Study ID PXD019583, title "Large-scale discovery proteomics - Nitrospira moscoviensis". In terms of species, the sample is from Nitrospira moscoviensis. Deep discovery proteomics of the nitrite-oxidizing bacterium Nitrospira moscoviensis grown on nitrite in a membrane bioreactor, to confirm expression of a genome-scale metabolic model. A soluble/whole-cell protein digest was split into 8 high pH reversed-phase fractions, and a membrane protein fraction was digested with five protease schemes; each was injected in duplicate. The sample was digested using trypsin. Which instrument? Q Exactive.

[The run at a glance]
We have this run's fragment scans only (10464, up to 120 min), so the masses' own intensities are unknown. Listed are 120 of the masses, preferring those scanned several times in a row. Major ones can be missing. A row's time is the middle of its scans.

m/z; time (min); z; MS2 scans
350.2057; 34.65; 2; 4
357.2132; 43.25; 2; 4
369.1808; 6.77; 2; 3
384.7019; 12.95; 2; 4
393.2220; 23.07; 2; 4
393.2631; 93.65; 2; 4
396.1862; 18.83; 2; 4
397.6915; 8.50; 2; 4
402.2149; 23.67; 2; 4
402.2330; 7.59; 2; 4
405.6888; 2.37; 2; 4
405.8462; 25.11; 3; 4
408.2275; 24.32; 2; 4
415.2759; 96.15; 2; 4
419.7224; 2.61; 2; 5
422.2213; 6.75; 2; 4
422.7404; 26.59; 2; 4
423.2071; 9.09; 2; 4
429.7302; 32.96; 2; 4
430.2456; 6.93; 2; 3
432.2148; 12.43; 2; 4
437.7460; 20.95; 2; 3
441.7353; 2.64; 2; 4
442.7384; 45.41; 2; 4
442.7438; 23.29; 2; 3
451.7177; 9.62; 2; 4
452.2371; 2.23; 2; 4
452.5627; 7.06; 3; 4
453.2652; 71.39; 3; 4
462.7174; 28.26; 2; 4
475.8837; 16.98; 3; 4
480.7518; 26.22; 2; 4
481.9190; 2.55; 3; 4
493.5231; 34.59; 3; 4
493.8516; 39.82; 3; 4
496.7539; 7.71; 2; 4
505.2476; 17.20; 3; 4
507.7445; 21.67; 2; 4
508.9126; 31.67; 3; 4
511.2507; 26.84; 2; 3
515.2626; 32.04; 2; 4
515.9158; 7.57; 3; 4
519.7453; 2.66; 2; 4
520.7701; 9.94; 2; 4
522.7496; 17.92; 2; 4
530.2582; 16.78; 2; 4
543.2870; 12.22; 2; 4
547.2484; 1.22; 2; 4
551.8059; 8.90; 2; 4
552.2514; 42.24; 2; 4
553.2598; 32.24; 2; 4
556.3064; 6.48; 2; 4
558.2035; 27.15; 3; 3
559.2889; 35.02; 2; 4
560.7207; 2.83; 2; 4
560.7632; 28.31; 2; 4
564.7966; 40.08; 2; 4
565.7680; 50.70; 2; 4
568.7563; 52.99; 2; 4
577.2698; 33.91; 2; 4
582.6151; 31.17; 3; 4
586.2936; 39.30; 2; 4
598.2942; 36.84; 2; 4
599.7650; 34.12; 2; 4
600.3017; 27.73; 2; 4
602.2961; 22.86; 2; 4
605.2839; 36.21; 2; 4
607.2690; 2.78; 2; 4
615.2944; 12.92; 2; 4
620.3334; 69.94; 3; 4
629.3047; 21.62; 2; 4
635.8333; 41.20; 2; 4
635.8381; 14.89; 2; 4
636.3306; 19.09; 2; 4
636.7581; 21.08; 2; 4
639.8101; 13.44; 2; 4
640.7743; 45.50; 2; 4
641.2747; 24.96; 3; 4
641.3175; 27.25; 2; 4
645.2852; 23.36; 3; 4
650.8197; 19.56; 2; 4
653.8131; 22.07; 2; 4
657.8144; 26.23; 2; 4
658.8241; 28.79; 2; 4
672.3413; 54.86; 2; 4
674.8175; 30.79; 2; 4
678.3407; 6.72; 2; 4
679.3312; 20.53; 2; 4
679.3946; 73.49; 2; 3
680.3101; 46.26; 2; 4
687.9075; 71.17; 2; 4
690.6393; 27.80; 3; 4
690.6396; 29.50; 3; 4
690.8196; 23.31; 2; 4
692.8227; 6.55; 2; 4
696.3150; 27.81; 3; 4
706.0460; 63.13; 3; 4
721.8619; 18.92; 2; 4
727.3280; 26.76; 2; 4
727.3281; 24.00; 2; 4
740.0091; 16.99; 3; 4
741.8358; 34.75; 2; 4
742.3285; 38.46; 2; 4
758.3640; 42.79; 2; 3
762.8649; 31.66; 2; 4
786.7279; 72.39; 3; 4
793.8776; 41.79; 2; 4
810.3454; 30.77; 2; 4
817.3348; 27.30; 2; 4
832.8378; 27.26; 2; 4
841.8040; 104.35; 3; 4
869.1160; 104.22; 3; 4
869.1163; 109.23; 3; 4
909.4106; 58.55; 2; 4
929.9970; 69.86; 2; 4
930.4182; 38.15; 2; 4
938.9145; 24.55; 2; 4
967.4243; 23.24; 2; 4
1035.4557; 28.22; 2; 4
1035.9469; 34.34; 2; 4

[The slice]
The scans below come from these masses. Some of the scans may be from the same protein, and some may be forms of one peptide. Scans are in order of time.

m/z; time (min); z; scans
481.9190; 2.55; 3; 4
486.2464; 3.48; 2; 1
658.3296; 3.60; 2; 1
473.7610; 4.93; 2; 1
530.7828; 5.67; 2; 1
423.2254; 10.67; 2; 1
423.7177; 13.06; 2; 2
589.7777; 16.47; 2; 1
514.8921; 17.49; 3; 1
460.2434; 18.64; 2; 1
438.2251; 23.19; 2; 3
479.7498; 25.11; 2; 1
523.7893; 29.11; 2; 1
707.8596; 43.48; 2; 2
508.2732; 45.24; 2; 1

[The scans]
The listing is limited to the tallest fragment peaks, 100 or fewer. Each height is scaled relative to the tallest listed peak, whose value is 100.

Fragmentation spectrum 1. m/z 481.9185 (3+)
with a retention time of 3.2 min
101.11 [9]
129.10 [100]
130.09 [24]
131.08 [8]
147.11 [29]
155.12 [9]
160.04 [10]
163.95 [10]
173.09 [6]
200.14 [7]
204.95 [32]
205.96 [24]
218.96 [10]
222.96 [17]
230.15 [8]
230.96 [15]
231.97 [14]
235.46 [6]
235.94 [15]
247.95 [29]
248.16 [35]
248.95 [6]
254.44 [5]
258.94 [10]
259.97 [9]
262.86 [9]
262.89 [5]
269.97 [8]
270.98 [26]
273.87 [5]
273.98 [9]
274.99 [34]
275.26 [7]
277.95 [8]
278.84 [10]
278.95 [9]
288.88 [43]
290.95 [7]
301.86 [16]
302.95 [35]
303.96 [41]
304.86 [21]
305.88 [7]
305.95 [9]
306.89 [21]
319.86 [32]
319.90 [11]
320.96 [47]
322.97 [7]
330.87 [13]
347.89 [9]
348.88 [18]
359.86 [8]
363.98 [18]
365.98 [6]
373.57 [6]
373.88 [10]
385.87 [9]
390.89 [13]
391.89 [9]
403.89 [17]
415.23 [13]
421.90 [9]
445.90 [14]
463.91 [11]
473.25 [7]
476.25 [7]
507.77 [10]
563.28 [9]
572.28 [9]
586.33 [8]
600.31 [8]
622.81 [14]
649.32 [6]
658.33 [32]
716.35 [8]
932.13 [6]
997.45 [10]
Candidate: KATEAARPQGGETK, probability 90%
Matched peaks: a1 (101.11), y1-18 (129.10), y1-17 (130.09), y1 (147.11), b2 (200.14), y2-18 (230.15), y2 (248.16), prec-17^3 (476.25), y10^2 (507.77), y11-18^2 (563.28), y11^2 (572.28), y12^2 (622.81), b13^2 (649.32), y13^2 (658.33), y7 (716.35)

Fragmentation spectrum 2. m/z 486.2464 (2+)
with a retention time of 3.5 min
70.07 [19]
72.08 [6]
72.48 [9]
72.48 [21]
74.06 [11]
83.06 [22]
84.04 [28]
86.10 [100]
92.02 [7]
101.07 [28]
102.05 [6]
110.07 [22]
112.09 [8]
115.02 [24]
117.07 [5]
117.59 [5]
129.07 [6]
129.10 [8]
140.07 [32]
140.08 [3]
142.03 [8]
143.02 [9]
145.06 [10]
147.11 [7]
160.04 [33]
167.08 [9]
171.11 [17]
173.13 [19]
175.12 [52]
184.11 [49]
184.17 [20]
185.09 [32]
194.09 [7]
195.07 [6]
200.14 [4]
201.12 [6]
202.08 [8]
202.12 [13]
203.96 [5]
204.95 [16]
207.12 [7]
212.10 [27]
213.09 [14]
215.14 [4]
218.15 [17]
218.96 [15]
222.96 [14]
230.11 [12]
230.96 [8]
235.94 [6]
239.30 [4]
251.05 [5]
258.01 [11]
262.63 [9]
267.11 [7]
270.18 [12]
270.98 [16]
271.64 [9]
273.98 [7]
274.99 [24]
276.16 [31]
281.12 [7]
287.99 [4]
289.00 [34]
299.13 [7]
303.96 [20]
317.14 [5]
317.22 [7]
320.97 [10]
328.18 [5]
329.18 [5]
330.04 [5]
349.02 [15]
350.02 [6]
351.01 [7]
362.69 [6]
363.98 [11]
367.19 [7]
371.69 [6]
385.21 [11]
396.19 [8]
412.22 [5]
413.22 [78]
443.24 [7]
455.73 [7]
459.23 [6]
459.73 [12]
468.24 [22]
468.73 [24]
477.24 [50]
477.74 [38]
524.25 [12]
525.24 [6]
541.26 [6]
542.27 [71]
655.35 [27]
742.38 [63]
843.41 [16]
Candidate: QTSLEHTR, probability 99%
Matched peaks: imm. T (74.06), imm. E-18 (84.04), imm. L/I (86.10), a1 (101.07), imm. E (102.05), imm. H (110.07), imm. R-17 (112.09), int SL-28 (173.13), y1 (175.12), int SL (201.12), a2 (202.12), b2-18 (212.10), b2-17 (213.09), b2 (230.11), y4-18^2 (262.63), int EH (267.11), y4^2 (271.64), y2 (276.16), b3-18 (299.13), b3 (317.14), y5^2 (328.18), y6-18^2 (362.69), y6^2 (371.69), y3-17 (396.19), b4-18 (412.22), y3 (413.22), prec-18^2 (477.24), prec-17^2 (477.74), y4-18 (524.25), b5-18 (541.26), y4 (542.27), y5 (655.35), y6 (742.38)

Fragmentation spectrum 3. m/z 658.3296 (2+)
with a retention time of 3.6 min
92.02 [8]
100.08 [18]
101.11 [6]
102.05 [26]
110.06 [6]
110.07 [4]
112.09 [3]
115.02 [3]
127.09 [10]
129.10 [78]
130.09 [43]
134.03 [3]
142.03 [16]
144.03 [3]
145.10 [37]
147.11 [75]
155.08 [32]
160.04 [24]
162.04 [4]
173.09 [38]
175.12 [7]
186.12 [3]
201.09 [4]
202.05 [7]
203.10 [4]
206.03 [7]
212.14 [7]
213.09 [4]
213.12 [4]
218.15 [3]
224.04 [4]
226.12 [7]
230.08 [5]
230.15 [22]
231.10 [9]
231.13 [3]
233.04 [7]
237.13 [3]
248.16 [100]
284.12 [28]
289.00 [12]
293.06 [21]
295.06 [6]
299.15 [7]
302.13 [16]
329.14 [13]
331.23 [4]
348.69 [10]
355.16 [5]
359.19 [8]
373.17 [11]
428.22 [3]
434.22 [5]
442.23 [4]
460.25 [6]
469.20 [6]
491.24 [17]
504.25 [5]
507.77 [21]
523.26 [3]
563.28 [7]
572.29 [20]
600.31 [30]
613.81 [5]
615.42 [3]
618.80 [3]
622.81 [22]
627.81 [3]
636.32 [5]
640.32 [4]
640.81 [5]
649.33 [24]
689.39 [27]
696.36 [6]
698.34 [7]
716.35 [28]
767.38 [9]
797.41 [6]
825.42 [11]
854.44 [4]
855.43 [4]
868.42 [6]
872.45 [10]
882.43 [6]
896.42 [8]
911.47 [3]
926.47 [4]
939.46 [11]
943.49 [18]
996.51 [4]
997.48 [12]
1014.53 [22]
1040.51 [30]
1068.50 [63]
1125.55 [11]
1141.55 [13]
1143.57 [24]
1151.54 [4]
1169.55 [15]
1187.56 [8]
Against scan 1, this peptide measures about 128.09 Da lighter. Recurring here: that scan's y1, y2, y7, y10^2, y11^2 and y12^2.
Candidate: ATEAARPQGGETK, probability 99%
Matched peaks: imm. K (101.11), imm. E (102.05), imm. R-17 (112.09), y1-18 (129.10), y1-17 (130.09), a2 (145.10), y1 (147.11), b2-18 (155.08), b2 (173.09), int EA (201.09), int TE-28 (203.10), int TE-18 (213.09), int PQ (226.12), y2-18 (230.15), int TE (231.10), y2-17 (231.13), y2 (248.16), b3-18 (284.12), b3 (302.13), b4-18 (355.16), y3-18 (359.19), b4 (373.17), y8-17^2 (428.22), y4 (434.22), int PQGGE (469.20), y5 (491.24), y10^2 (507.77), y11-18^2 (563.28), y11^2 (572.29), b6 (600.31), y12-18^2 (613.81), y12^2 (622.81), prec-18^2 (649.33), y7-18 (698.34), y7 (716.35), b8 (825.42), y8-18 (854.44), y8-17 (855.43), y8 (872.45), b9 (882.43), a10 (911.47), y9-17 (926.47), b10 (939.46), y9 (943.49), y10-18 (996.51), y10 (1014.53), a11 (1040.51), b11 (1068.50), a12 (1141.55), y11 (1143.57), b12-18 (1151.54), b12 (1169.55)

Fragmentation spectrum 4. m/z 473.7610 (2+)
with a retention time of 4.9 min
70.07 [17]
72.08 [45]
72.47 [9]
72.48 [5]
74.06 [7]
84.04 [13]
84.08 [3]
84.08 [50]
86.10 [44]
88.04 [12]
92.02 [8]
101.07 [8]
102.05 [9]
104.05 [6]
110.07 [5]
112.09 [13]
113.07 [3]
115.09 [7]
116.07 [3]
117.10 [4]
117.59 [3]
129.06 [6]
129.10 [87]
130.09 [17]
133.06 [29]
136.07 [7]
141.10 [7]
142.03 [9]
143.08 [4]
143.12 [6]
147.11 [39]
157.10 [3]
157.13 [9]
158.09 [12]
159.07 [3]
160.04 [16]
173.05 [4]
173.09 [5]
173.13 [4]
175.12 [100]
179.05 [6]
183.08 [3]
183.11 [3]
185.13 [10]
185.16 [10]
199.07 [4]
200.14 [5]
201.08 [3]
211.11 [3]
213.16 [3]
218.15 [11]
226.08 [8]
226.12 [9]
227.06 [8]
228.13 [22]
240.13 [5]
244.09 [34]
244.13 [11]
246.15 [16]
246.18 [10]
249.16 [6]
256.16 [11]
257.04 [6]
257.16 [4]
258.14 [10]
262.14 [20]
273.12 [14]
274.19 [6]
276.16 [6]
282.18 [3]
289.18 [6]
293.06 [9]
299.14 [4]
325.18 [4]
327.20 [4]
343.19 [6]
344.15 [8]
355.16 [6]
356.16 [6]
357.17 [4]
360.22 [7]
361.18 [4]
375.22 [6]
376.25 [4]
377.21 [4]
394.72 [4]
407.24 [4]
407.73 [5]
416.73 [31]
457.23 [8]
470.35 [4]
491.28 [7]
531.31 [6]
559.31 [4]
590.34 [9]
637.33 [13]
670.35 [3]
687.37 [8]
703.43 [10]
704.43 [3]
Candidate: DQLVDKTK, probability 65%; else another sequence or form, probability 35%
Matched peaks: imm. V (72.08), imm. T (74.06), imm. Q-17 (84.04), imm. K-17 (84.08), imm. L/I (86.10), a1 (88.04), imm. Q (101.07), y1-18 (129.10), y1-17 (130.09), y1 (147.11), b2-18 (226.08), b2-17 (227.06), b2 (244.09), int VDK (343.19), b3 (357.17), y3 (376.25), y7-18^2 (407.24), y7-17^2 (407.73), y4 (491.28), y5 (590.34), y6 (703.43)

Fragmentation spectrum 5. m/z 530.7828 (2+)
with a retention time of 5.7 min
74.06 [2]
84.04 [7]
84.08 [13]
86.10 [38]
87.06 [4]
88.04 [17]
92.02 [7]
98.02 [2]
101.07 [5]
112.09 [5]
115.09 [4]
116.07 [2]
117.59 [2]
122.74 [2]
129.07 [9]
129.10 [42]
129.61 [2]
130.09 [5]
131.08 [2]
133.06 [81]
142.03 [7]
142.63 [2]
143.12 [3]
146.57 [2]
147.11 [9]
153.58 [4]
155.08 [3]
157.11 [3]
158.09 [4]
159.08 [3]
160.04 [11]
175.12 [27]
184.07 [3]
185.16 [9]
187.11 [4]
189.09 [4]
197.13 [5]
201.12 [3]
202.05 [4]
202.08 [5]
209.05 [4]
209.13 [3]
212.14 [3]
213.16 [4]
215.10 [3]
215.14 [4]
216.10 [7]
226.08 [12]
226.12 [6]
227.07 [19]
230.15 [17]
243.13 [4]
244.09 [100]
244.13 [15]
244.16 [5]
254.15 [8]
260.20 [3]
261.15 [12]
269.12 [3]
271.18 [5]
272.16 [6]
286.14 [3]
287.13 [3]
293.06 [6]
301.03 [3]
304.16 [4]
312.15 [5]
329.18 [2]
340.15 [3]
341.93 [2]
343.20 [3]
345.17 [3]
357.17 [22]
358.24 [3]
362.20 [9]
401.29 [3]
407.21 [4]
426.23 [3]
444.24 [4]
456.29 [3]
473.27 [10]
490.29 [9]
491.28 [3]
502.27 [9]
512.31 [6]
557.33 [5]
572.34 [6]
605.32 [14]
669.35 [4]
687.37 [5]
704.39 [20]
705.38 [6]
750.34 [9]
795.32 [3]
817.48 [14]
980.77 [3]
Candidate: DQLVDKTKN, probability 99%
Matched peaks: imm. T (74.06), imm. Q-17 (84.04), imm. K-17 (84.08), imm. L/I (86.10), imm. N (87.06), a1 (88.04), imm. Q (101.07), y1 (133.06), int LV-28 (185.16), int VD-28 (187.11), int KT-18 (212.14), int LV (213.16), int VD (215.10), a2 (216.10), b2-18 (226.08), b2-17 (227.07), int KT (230.15), b2 (244.09), y2-17 (244.13), y2 (261.15), a3 (329.18), b3-17 (340.15), int VDK (343.20), y3-17 (345.17), b3 (357.17), int KTK (358.24), y3 (362.20), int VDKT (444.24), y8^2 (473.27), y4 (490.29), y5 (605.32), y6-17 (687.37), y6 (704.39), y7 (817.48)

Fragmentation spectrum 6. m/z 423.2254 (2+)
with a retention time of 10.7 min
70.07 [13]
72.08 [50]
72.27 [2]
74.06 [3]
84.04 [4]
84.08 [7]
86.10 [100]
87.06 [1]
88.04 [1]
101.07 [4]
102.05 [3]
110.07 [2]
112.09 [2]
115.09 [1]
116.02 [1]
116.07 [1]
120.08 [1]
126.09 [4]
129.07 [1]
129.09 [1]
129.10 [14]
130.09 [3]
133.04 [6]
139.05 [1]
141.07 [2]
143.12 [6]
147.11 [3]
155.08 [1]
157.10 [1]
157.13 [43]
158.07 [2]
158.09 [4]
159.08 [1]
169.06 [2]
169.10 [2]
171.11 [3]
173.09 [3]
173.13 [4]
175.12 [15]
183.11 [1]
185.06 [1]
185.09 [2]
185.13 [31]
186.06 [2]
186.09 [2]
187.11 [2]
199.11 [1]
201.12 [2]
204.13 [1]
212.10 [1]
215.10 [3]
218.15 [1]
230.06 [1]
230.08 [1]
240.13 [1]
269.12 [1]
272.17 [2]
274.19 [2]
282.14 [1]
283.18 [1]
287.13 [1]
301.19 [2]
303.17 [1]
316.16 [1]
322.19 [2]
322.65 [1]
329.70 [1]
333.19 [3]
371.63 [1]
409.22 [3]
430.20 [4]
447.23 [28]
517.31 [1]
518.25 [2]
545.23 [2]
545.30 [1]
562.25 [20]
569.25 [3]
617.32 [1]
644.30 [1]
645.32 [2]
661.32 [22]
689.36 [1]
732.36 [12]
Candidate: LAVDNGTR, probability 99%
Matched peaks: imm. V (72.08), imm. T (74.06), imm. L/I (86.10), imm. N (87.06), imm. D (88.04), imm. R-17 (112.09), int GT-18 (141.07), int AV-28 (143.12), a2 (157.13), y1-17 (158.09), int GT (159.08), int AV (171.11), y1 (175.12), b2 (185.13), int VD-28 (187.11), int VD (215.10), int DN (230.08), y3-17 (316.16), y6-17^2 (322.65), y3 (333.19), y4-17 (430.20), y4 (447.23), y5-17 (545.23), y5 (562.25), y6-17 (644.30), y6 (661.32), y7 (732.36)

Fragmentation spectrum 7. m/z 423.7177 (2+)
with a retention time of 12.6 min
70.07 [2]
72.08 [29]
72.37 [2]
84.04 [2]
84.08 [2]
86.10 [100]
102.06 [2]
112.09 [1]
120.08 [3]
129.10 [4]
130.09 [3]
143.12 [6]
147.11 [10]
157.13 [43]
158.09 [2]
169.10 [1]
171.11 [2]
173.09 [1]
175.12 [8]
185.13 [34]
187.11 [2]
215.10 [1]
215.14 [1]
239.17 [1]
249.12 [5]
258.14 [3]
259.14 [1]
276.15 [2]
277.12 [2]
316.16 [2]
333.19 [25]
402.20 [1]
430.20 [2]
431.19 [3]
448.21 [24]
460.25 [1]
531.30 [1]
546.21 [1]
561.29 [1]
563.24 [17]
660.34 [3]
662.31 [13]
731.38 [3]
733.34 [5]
Compared with scan 6, the neutral mass is about 0.98 Da heavier. The peaks in common include that scan's b2, y1 and y3. Moved by the same mass: that scan's y4 to 448.21, y5 to 563.24, y6 to 662.31, y7 to 733.34.
Candidate: LAVDN[Deamidated]GTR, probability 99%
Matched peaks: imm. V (72.08), imm. L/I (86.10), imm. R-17 (112.09), int AV-28 (143.12), a2 (157.13), y1-17 (158.09), int AV (171.11), y1 (175.12), b2 (185.13), int VD-28 (187.11), int VD (215.10), y2-17 (259.14), y3-17 (316.16), y3 (333.19), y4-18 (430.20), y4-17 (431.19), y4 (448.21), y5-17 (546.21), y5 (563.24), y6 (662.31), y7 (733.34)

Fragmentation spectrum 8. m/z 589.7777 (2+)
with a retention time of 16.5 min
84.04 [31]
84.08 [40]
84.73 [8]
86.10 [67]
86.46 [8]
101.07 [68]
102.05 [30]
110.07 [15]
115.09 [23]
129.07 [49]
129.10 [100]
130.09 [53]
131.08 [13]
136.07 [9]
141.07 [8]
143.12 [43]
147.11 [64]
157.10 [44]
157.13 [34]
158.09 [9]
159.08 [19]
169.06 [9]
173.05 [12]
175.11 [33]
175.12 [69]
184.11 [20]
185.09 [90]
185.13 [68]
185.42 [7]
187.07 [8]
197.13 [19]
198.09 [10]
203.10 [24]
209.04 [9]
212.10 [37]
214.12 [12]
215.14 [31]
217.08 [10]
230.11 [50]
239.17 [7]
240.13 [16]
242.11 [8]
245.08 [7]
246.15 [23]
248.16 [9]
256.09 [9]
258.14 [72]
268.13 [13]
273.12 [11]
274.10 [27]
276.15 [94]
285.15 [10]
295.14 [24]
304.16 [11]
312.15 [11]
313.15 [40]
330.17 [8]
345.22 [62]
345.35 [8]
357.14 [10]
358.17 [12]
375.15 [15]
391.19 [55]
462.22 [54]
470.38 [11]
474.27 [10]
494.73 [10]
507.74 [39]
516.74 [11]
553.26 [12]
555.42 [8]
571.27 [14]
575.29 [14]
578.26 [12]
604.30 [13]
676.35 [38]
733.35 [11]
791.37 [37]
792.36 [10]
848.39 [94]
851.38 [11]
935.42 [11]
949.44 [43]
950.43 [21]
Candidate: GATTGDTLADEK, probability 99%
Matched peaks: imm. E-18 (84.04), imm. K-17 (84.08), imm. L/I (86.10), a2 (101.07), imm. E (102.05), b2 (129.07), y1-18 (129.10), y1-17 (130.09), int TG-28 (131.08), int TG-18 (141.07), y1 (147.11), int LA-28 (157.13), int TG (159.08), int GD (173.05), int TT-28 (175.11), int TT-18 (185.09), int LA (185.13), int AD (187.07), int TL-18 (197.13), int TT (203.10), b3-18 (212.10), int TL (215.14), int DT (217.08), b3 (230.11), int DE (245.08), int TGD-18 (256.09), y2-18 (258.14), int TGD (274.10), y2 (276.15), b4-18 (313.15), y6-17^2 (330.17), int TTGD (375.15), y3 (391.19), y4 (462.22), y10-18^2 (516.74), y6 (676.35), y8 (848.39), y9 (949.44)

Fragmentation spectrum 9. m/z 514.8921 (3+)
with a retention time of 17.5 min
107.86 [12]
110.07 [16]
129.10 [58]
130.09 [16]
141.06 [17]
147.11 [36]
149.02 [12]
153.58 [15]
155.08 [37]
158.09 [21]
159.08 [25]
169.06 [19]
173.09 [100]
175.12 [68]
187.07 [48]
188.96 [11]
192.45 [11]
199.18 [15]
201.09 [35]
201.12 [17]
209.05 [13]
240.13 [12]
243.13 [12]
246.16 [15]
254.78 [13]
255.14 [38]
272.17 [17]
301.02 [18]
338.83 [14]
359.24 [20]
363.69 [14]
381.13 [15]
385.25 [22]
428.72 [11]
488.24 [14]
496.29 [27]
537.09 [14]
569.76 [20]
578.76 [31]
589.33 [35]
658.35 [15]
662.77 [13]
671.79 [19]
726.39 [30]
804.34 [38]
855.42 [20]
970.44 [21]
Candidate: AEGEGEDEHTELAR, probability 99%
Matched peaks: imm. H (110.07), y1-17 (158.09), int EG-28 (159.08), int EG-18 (169.06), a2 (173.09), y1 (175.12), int EG (187.07), b2 (201.09), int EL (243.13), y2 (246.16), y3 (359.24), y6^2 (363.69), y10-18^2 (569.76), y10^2 (578.76), y5 (589.33), y12^2 (671.79), y6 (726.39), y7 (855.42), y8 (970.44)

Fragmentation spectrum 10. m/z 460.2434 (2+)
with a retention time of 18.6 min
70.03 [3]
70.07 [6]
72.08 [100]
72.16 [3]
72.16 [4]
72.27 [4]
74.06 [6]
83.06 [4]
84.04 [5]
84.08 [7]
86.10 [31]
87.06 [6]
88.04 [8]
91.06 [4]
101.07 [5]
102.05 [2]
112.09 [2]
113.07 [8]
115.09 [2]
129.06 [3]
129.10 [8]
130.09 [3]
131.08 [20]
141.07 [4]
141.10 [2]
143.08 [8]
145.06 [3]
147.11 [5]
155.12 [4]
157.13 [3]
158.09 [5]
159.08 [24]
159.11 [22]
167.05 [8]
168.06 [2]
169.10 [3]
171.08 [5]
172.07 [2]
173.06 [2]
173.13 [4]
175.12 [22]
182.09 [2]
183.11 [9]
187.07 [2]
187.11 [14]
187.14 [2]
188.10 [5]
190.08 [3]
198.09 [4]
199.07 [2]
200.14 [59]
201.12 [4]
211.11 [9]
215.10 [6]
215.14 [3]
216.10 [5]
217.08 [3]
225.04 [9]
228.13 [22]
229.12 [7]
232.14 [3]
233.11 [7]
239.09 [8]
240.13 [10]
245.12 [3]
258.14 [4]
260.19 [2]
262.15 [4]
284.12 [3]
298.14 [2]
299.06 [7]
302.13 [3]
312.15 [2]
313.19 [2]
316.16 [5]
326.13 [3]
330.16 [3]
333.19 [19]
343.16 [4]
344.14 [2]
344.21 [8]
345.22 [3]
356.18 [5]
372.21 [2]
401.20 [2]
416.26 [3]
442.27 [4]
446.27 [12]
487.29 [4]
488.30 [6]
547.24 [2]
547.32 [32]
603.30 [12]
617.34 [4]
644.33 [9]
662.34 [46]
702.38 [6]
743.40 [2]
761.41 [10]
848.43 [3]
Candidate: ASVDTIASR, probability 99%
Matched peaks: imm. V (72.08), imm. T (74.06), imm. L/I (86.10), imm. D (88.04), imm. R-17 (112.09), a2 (131.08), b2-18 (141.07), y1-17 (158.09), b2 (159.08), int SV-28 (159.11), int SV-18 (169.10), y1 (175.12), int SV (187.11), int TI-28 (187.14), int DT-18 (199.07), int VD (215.10), int TI (215.14), int DT (217.08), b3-18 (240.13), y2-17 (245.12), b3 (258.14), y2 (262.15), int SVD-18 (284.12), int SVD (302.13), int DTI-18 (312.15), y3-17 (316.16), int DTI (330.16), y3 (333.19), y7-18^2 (372.21), int DTIA (401.20), y4 (446.27), y5 (547.32), y6-18 (644.33), y6 (662.34), y7-18 (743.40), y7 (761.41)

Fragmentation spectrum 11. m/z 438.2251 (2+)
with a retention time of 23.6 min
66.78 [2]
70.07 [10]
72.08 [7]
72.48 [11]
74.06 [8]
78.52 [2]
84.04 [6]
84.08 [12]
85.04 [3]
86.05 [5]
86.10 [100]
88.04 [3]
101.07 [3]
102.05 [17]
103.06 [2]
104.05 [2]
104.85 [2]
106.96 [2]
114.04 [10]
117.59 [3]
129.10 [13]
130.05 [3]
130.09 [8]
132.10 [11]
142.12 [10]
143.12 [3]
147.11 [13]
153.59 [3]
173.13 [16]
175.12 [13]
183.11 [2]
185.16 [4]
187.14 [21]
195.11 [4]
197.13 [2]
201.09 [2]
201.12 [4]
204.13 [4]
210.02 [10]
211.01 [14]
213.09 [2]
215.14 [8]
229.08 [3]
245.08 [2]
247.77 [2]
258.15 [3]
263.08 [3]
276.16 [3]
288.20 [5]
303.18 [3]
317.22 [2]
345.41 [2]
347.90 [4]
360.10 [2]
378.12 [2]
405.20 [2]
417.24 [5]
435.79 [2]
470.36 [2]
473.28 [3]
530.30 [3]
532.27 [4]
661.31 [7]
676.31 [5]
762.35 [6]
Candidate: LTEDELR, probability 45%; else LTEDEIR, probability 45%
I/L variants: identical fragment masses.
Matched peaks (first sequence): imm. T (74.06), imm. E-18 (84.04), imm. L/I (86.10), imm. D (88.04), imm. E (102.05), imm. E M+1 (103.06), y1 (175.12), a2 (187.14), b2-18 (197.13), b2 (215.14), y2 (288.20), y3 (417.24), y4 (532.27), y5 (661.31), y6 (762.35)

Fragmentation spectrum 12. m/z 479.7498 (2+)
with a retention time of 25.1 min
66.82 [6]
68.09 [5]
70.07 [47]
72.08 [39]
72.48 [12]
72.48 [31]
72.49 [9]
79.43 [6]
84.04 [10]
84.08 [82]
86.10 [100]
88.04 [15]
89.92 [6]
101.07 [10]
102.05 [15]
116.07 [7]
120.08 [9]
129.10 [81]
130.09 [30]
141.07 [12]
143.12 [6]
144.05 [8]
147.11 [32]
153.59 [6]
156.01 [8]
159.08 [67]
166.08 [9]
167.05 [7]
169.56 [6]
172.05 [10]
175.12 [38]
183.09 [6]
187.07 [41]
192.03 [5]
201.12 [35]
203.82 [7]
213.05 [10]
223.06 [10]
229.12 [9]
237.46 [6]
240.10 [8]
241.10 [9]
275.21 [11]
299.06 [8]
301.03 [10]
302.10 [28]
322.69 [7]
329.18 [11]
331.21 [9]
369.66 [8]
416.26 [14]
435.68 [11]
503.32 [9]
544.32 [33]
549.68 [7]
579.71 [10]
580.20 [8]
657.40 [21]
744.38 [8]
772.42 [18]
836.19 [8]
Candidate: DADIQQIR, probability 95%
Matched peaks: imm. Q-17 (84.04), imm. L/I (86.10), a1 (88.04), imm. Q (101.07), a2 (159.08), y1 (175.12), b2 (187.07), b3 (302.10), y3 (416.26), y4 (544.32), y5 (657.40)

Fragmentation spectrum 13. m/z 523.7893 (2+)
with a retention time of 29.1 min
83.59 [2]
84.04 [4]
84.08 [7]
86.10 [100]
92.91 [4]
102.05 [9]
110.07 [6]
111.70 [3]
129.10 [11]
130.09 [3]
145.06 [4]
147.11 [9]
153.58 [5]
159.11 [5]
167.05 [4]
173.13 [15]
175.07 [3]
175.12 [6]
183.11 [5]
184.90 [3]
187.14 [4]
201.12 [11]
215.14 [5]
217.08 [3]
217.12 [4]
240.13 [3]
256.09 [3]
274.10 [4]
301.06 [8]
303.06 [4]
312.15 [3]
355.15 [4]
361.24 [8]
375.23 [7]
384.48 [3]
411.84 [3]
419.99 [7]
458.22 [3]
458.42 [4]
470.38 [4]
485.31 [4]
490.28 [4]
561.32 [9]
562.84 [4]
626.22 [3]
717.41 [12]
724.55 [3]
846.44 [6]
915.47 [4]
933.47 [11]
Candidate: ISEGVAETIK, probability 90%
Matched peaks: imm. E-18 (84.04), imm. K-17 (84.08), imm. L/I (86.10), imm. E (102.05), y1-18 (129.10), y1-17 (130.09), y1 (147.11), a2 (173.13), b2-18 (183.11), int TI-28 (187.14), b2 (201.12), int TI (215.14), int SE (217.08), int SEG-18 (256.09), int SEG (274.10), b3-18 (312.15), y3 (361.24), y4 (490.28), y5 (561.32), y7 (717.41), y9-18 (915.47)

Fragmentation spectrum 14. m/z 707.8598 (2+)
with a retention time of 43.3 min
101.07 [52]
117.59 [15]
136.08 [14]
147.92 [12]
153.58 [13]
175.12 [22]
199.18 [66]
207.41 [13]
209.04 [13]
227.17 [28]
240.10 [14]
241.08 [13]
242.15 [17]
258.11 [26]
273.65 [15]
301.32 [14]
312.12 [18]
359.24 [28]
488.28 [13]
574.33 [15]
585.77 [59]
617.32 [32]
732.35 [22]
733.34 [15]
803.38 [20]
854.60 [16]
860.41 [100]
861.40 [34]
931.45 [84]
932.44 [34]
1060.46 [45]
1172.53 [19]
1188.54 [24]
Candidate: LLQEAGADEELAR, probability 99%
Matched peaks: imm. Q (101.07), y1 (175.12), a2 (199.18), b2 (227.17), int QE-18 (240.10), int LQ (242.15), int QE (258.11), y3 (359.24), y4 (488.28), y11-18^2 (585.77), y5 (617.32), y6 (732.35), y7 (803.38), y8 (860.41), y9 (931.45), y11 (1188.54)

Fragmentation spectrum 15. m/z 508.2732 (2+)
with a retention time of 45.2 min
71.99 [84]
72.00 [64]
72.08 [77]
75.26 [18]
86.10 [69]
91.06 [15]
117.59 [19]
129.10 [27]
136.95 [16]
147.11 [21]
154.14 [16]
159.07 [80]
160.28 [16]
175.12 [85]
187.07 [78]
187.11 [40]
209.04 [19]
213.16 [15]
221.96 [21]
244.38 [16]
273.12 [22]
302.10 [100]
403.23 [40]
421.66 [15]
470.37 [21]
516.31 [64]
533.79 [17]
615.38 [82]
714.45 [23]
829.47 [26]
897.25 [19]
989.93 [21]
Candidate: DADVVLIDR, probability 99%
Matched peaks: imm. V (72.08), imm. L/I (86.10), a2 (159.07), y1 (175.12), b2 (187.07), int VL (213.16), y2-17 (273.12), b3 (302.10), y3 (403.23), y4 (516.31), y5 (615.38), y6 (714.45), y7 (829.47)

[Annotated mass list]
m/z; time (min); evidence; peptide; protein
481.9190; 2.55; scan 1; KATEAARPQGGETK; Uncharacterized protein (A0A0K2G9G4)
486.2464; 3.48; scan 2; QTSLEHTR; fusA
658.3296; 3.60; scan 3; ATEAARPQGGETK; Uncharacterized protein (A0A0K2G9G4)
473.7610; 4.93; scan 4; DQLVDKTK (uncertain); ilvC, if the peptide is right
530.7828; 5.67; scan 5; DQLVDKTKN; ilvC
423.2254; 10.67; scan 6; LAVDNGTR; yrbD
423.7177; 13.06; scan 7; LAVDN[Deamidated]GTR; yrbD
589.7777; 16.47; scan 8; GATTGDTLADEK; fusA
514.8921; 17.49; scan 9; AEGEGEDEHTELAR; top6B
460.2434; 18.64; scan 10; ASVDTIASR; aroK
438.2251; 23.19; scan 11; LTEDELR (I or L uncertain); fusA
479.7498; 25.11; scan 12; DADIQQIR; ilvC
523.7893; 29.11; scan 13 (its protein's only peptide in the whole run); ISEGVAETIK; plsX (rests on one peptide)
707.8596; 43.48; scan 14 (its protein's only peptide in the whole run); LLQEAGADEELAR; Conserved exported protein (A0A0K2G9Y7) (rests on one peptide)
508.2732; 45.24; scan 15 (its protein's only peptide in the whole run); DADVVLIDR; ndh (rests on one peptide)

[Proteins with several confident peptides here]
- Scans 1 and 3: 2 peptides of Uncharacterized protein (NITMOv2_1149, A0A0K2G9G4). These scans cover residues 102-115 of its 115 residues.
- Scans 2, 8 and 11: 3 peptides of Elongation factor G (fusA, A0A0K2G9I2). These scans cover residues 4-11, 236-242 and 382-393 of its 693 residues.
- Scans 5 and 12: 2 peptides of Ketol-acid reductoisomerase (NADP(+)) (ilvC, A0A0K2G8M2). These scans cover residues 8-15 and 329-337 of its 337 residues. Scan 4 may belong here too.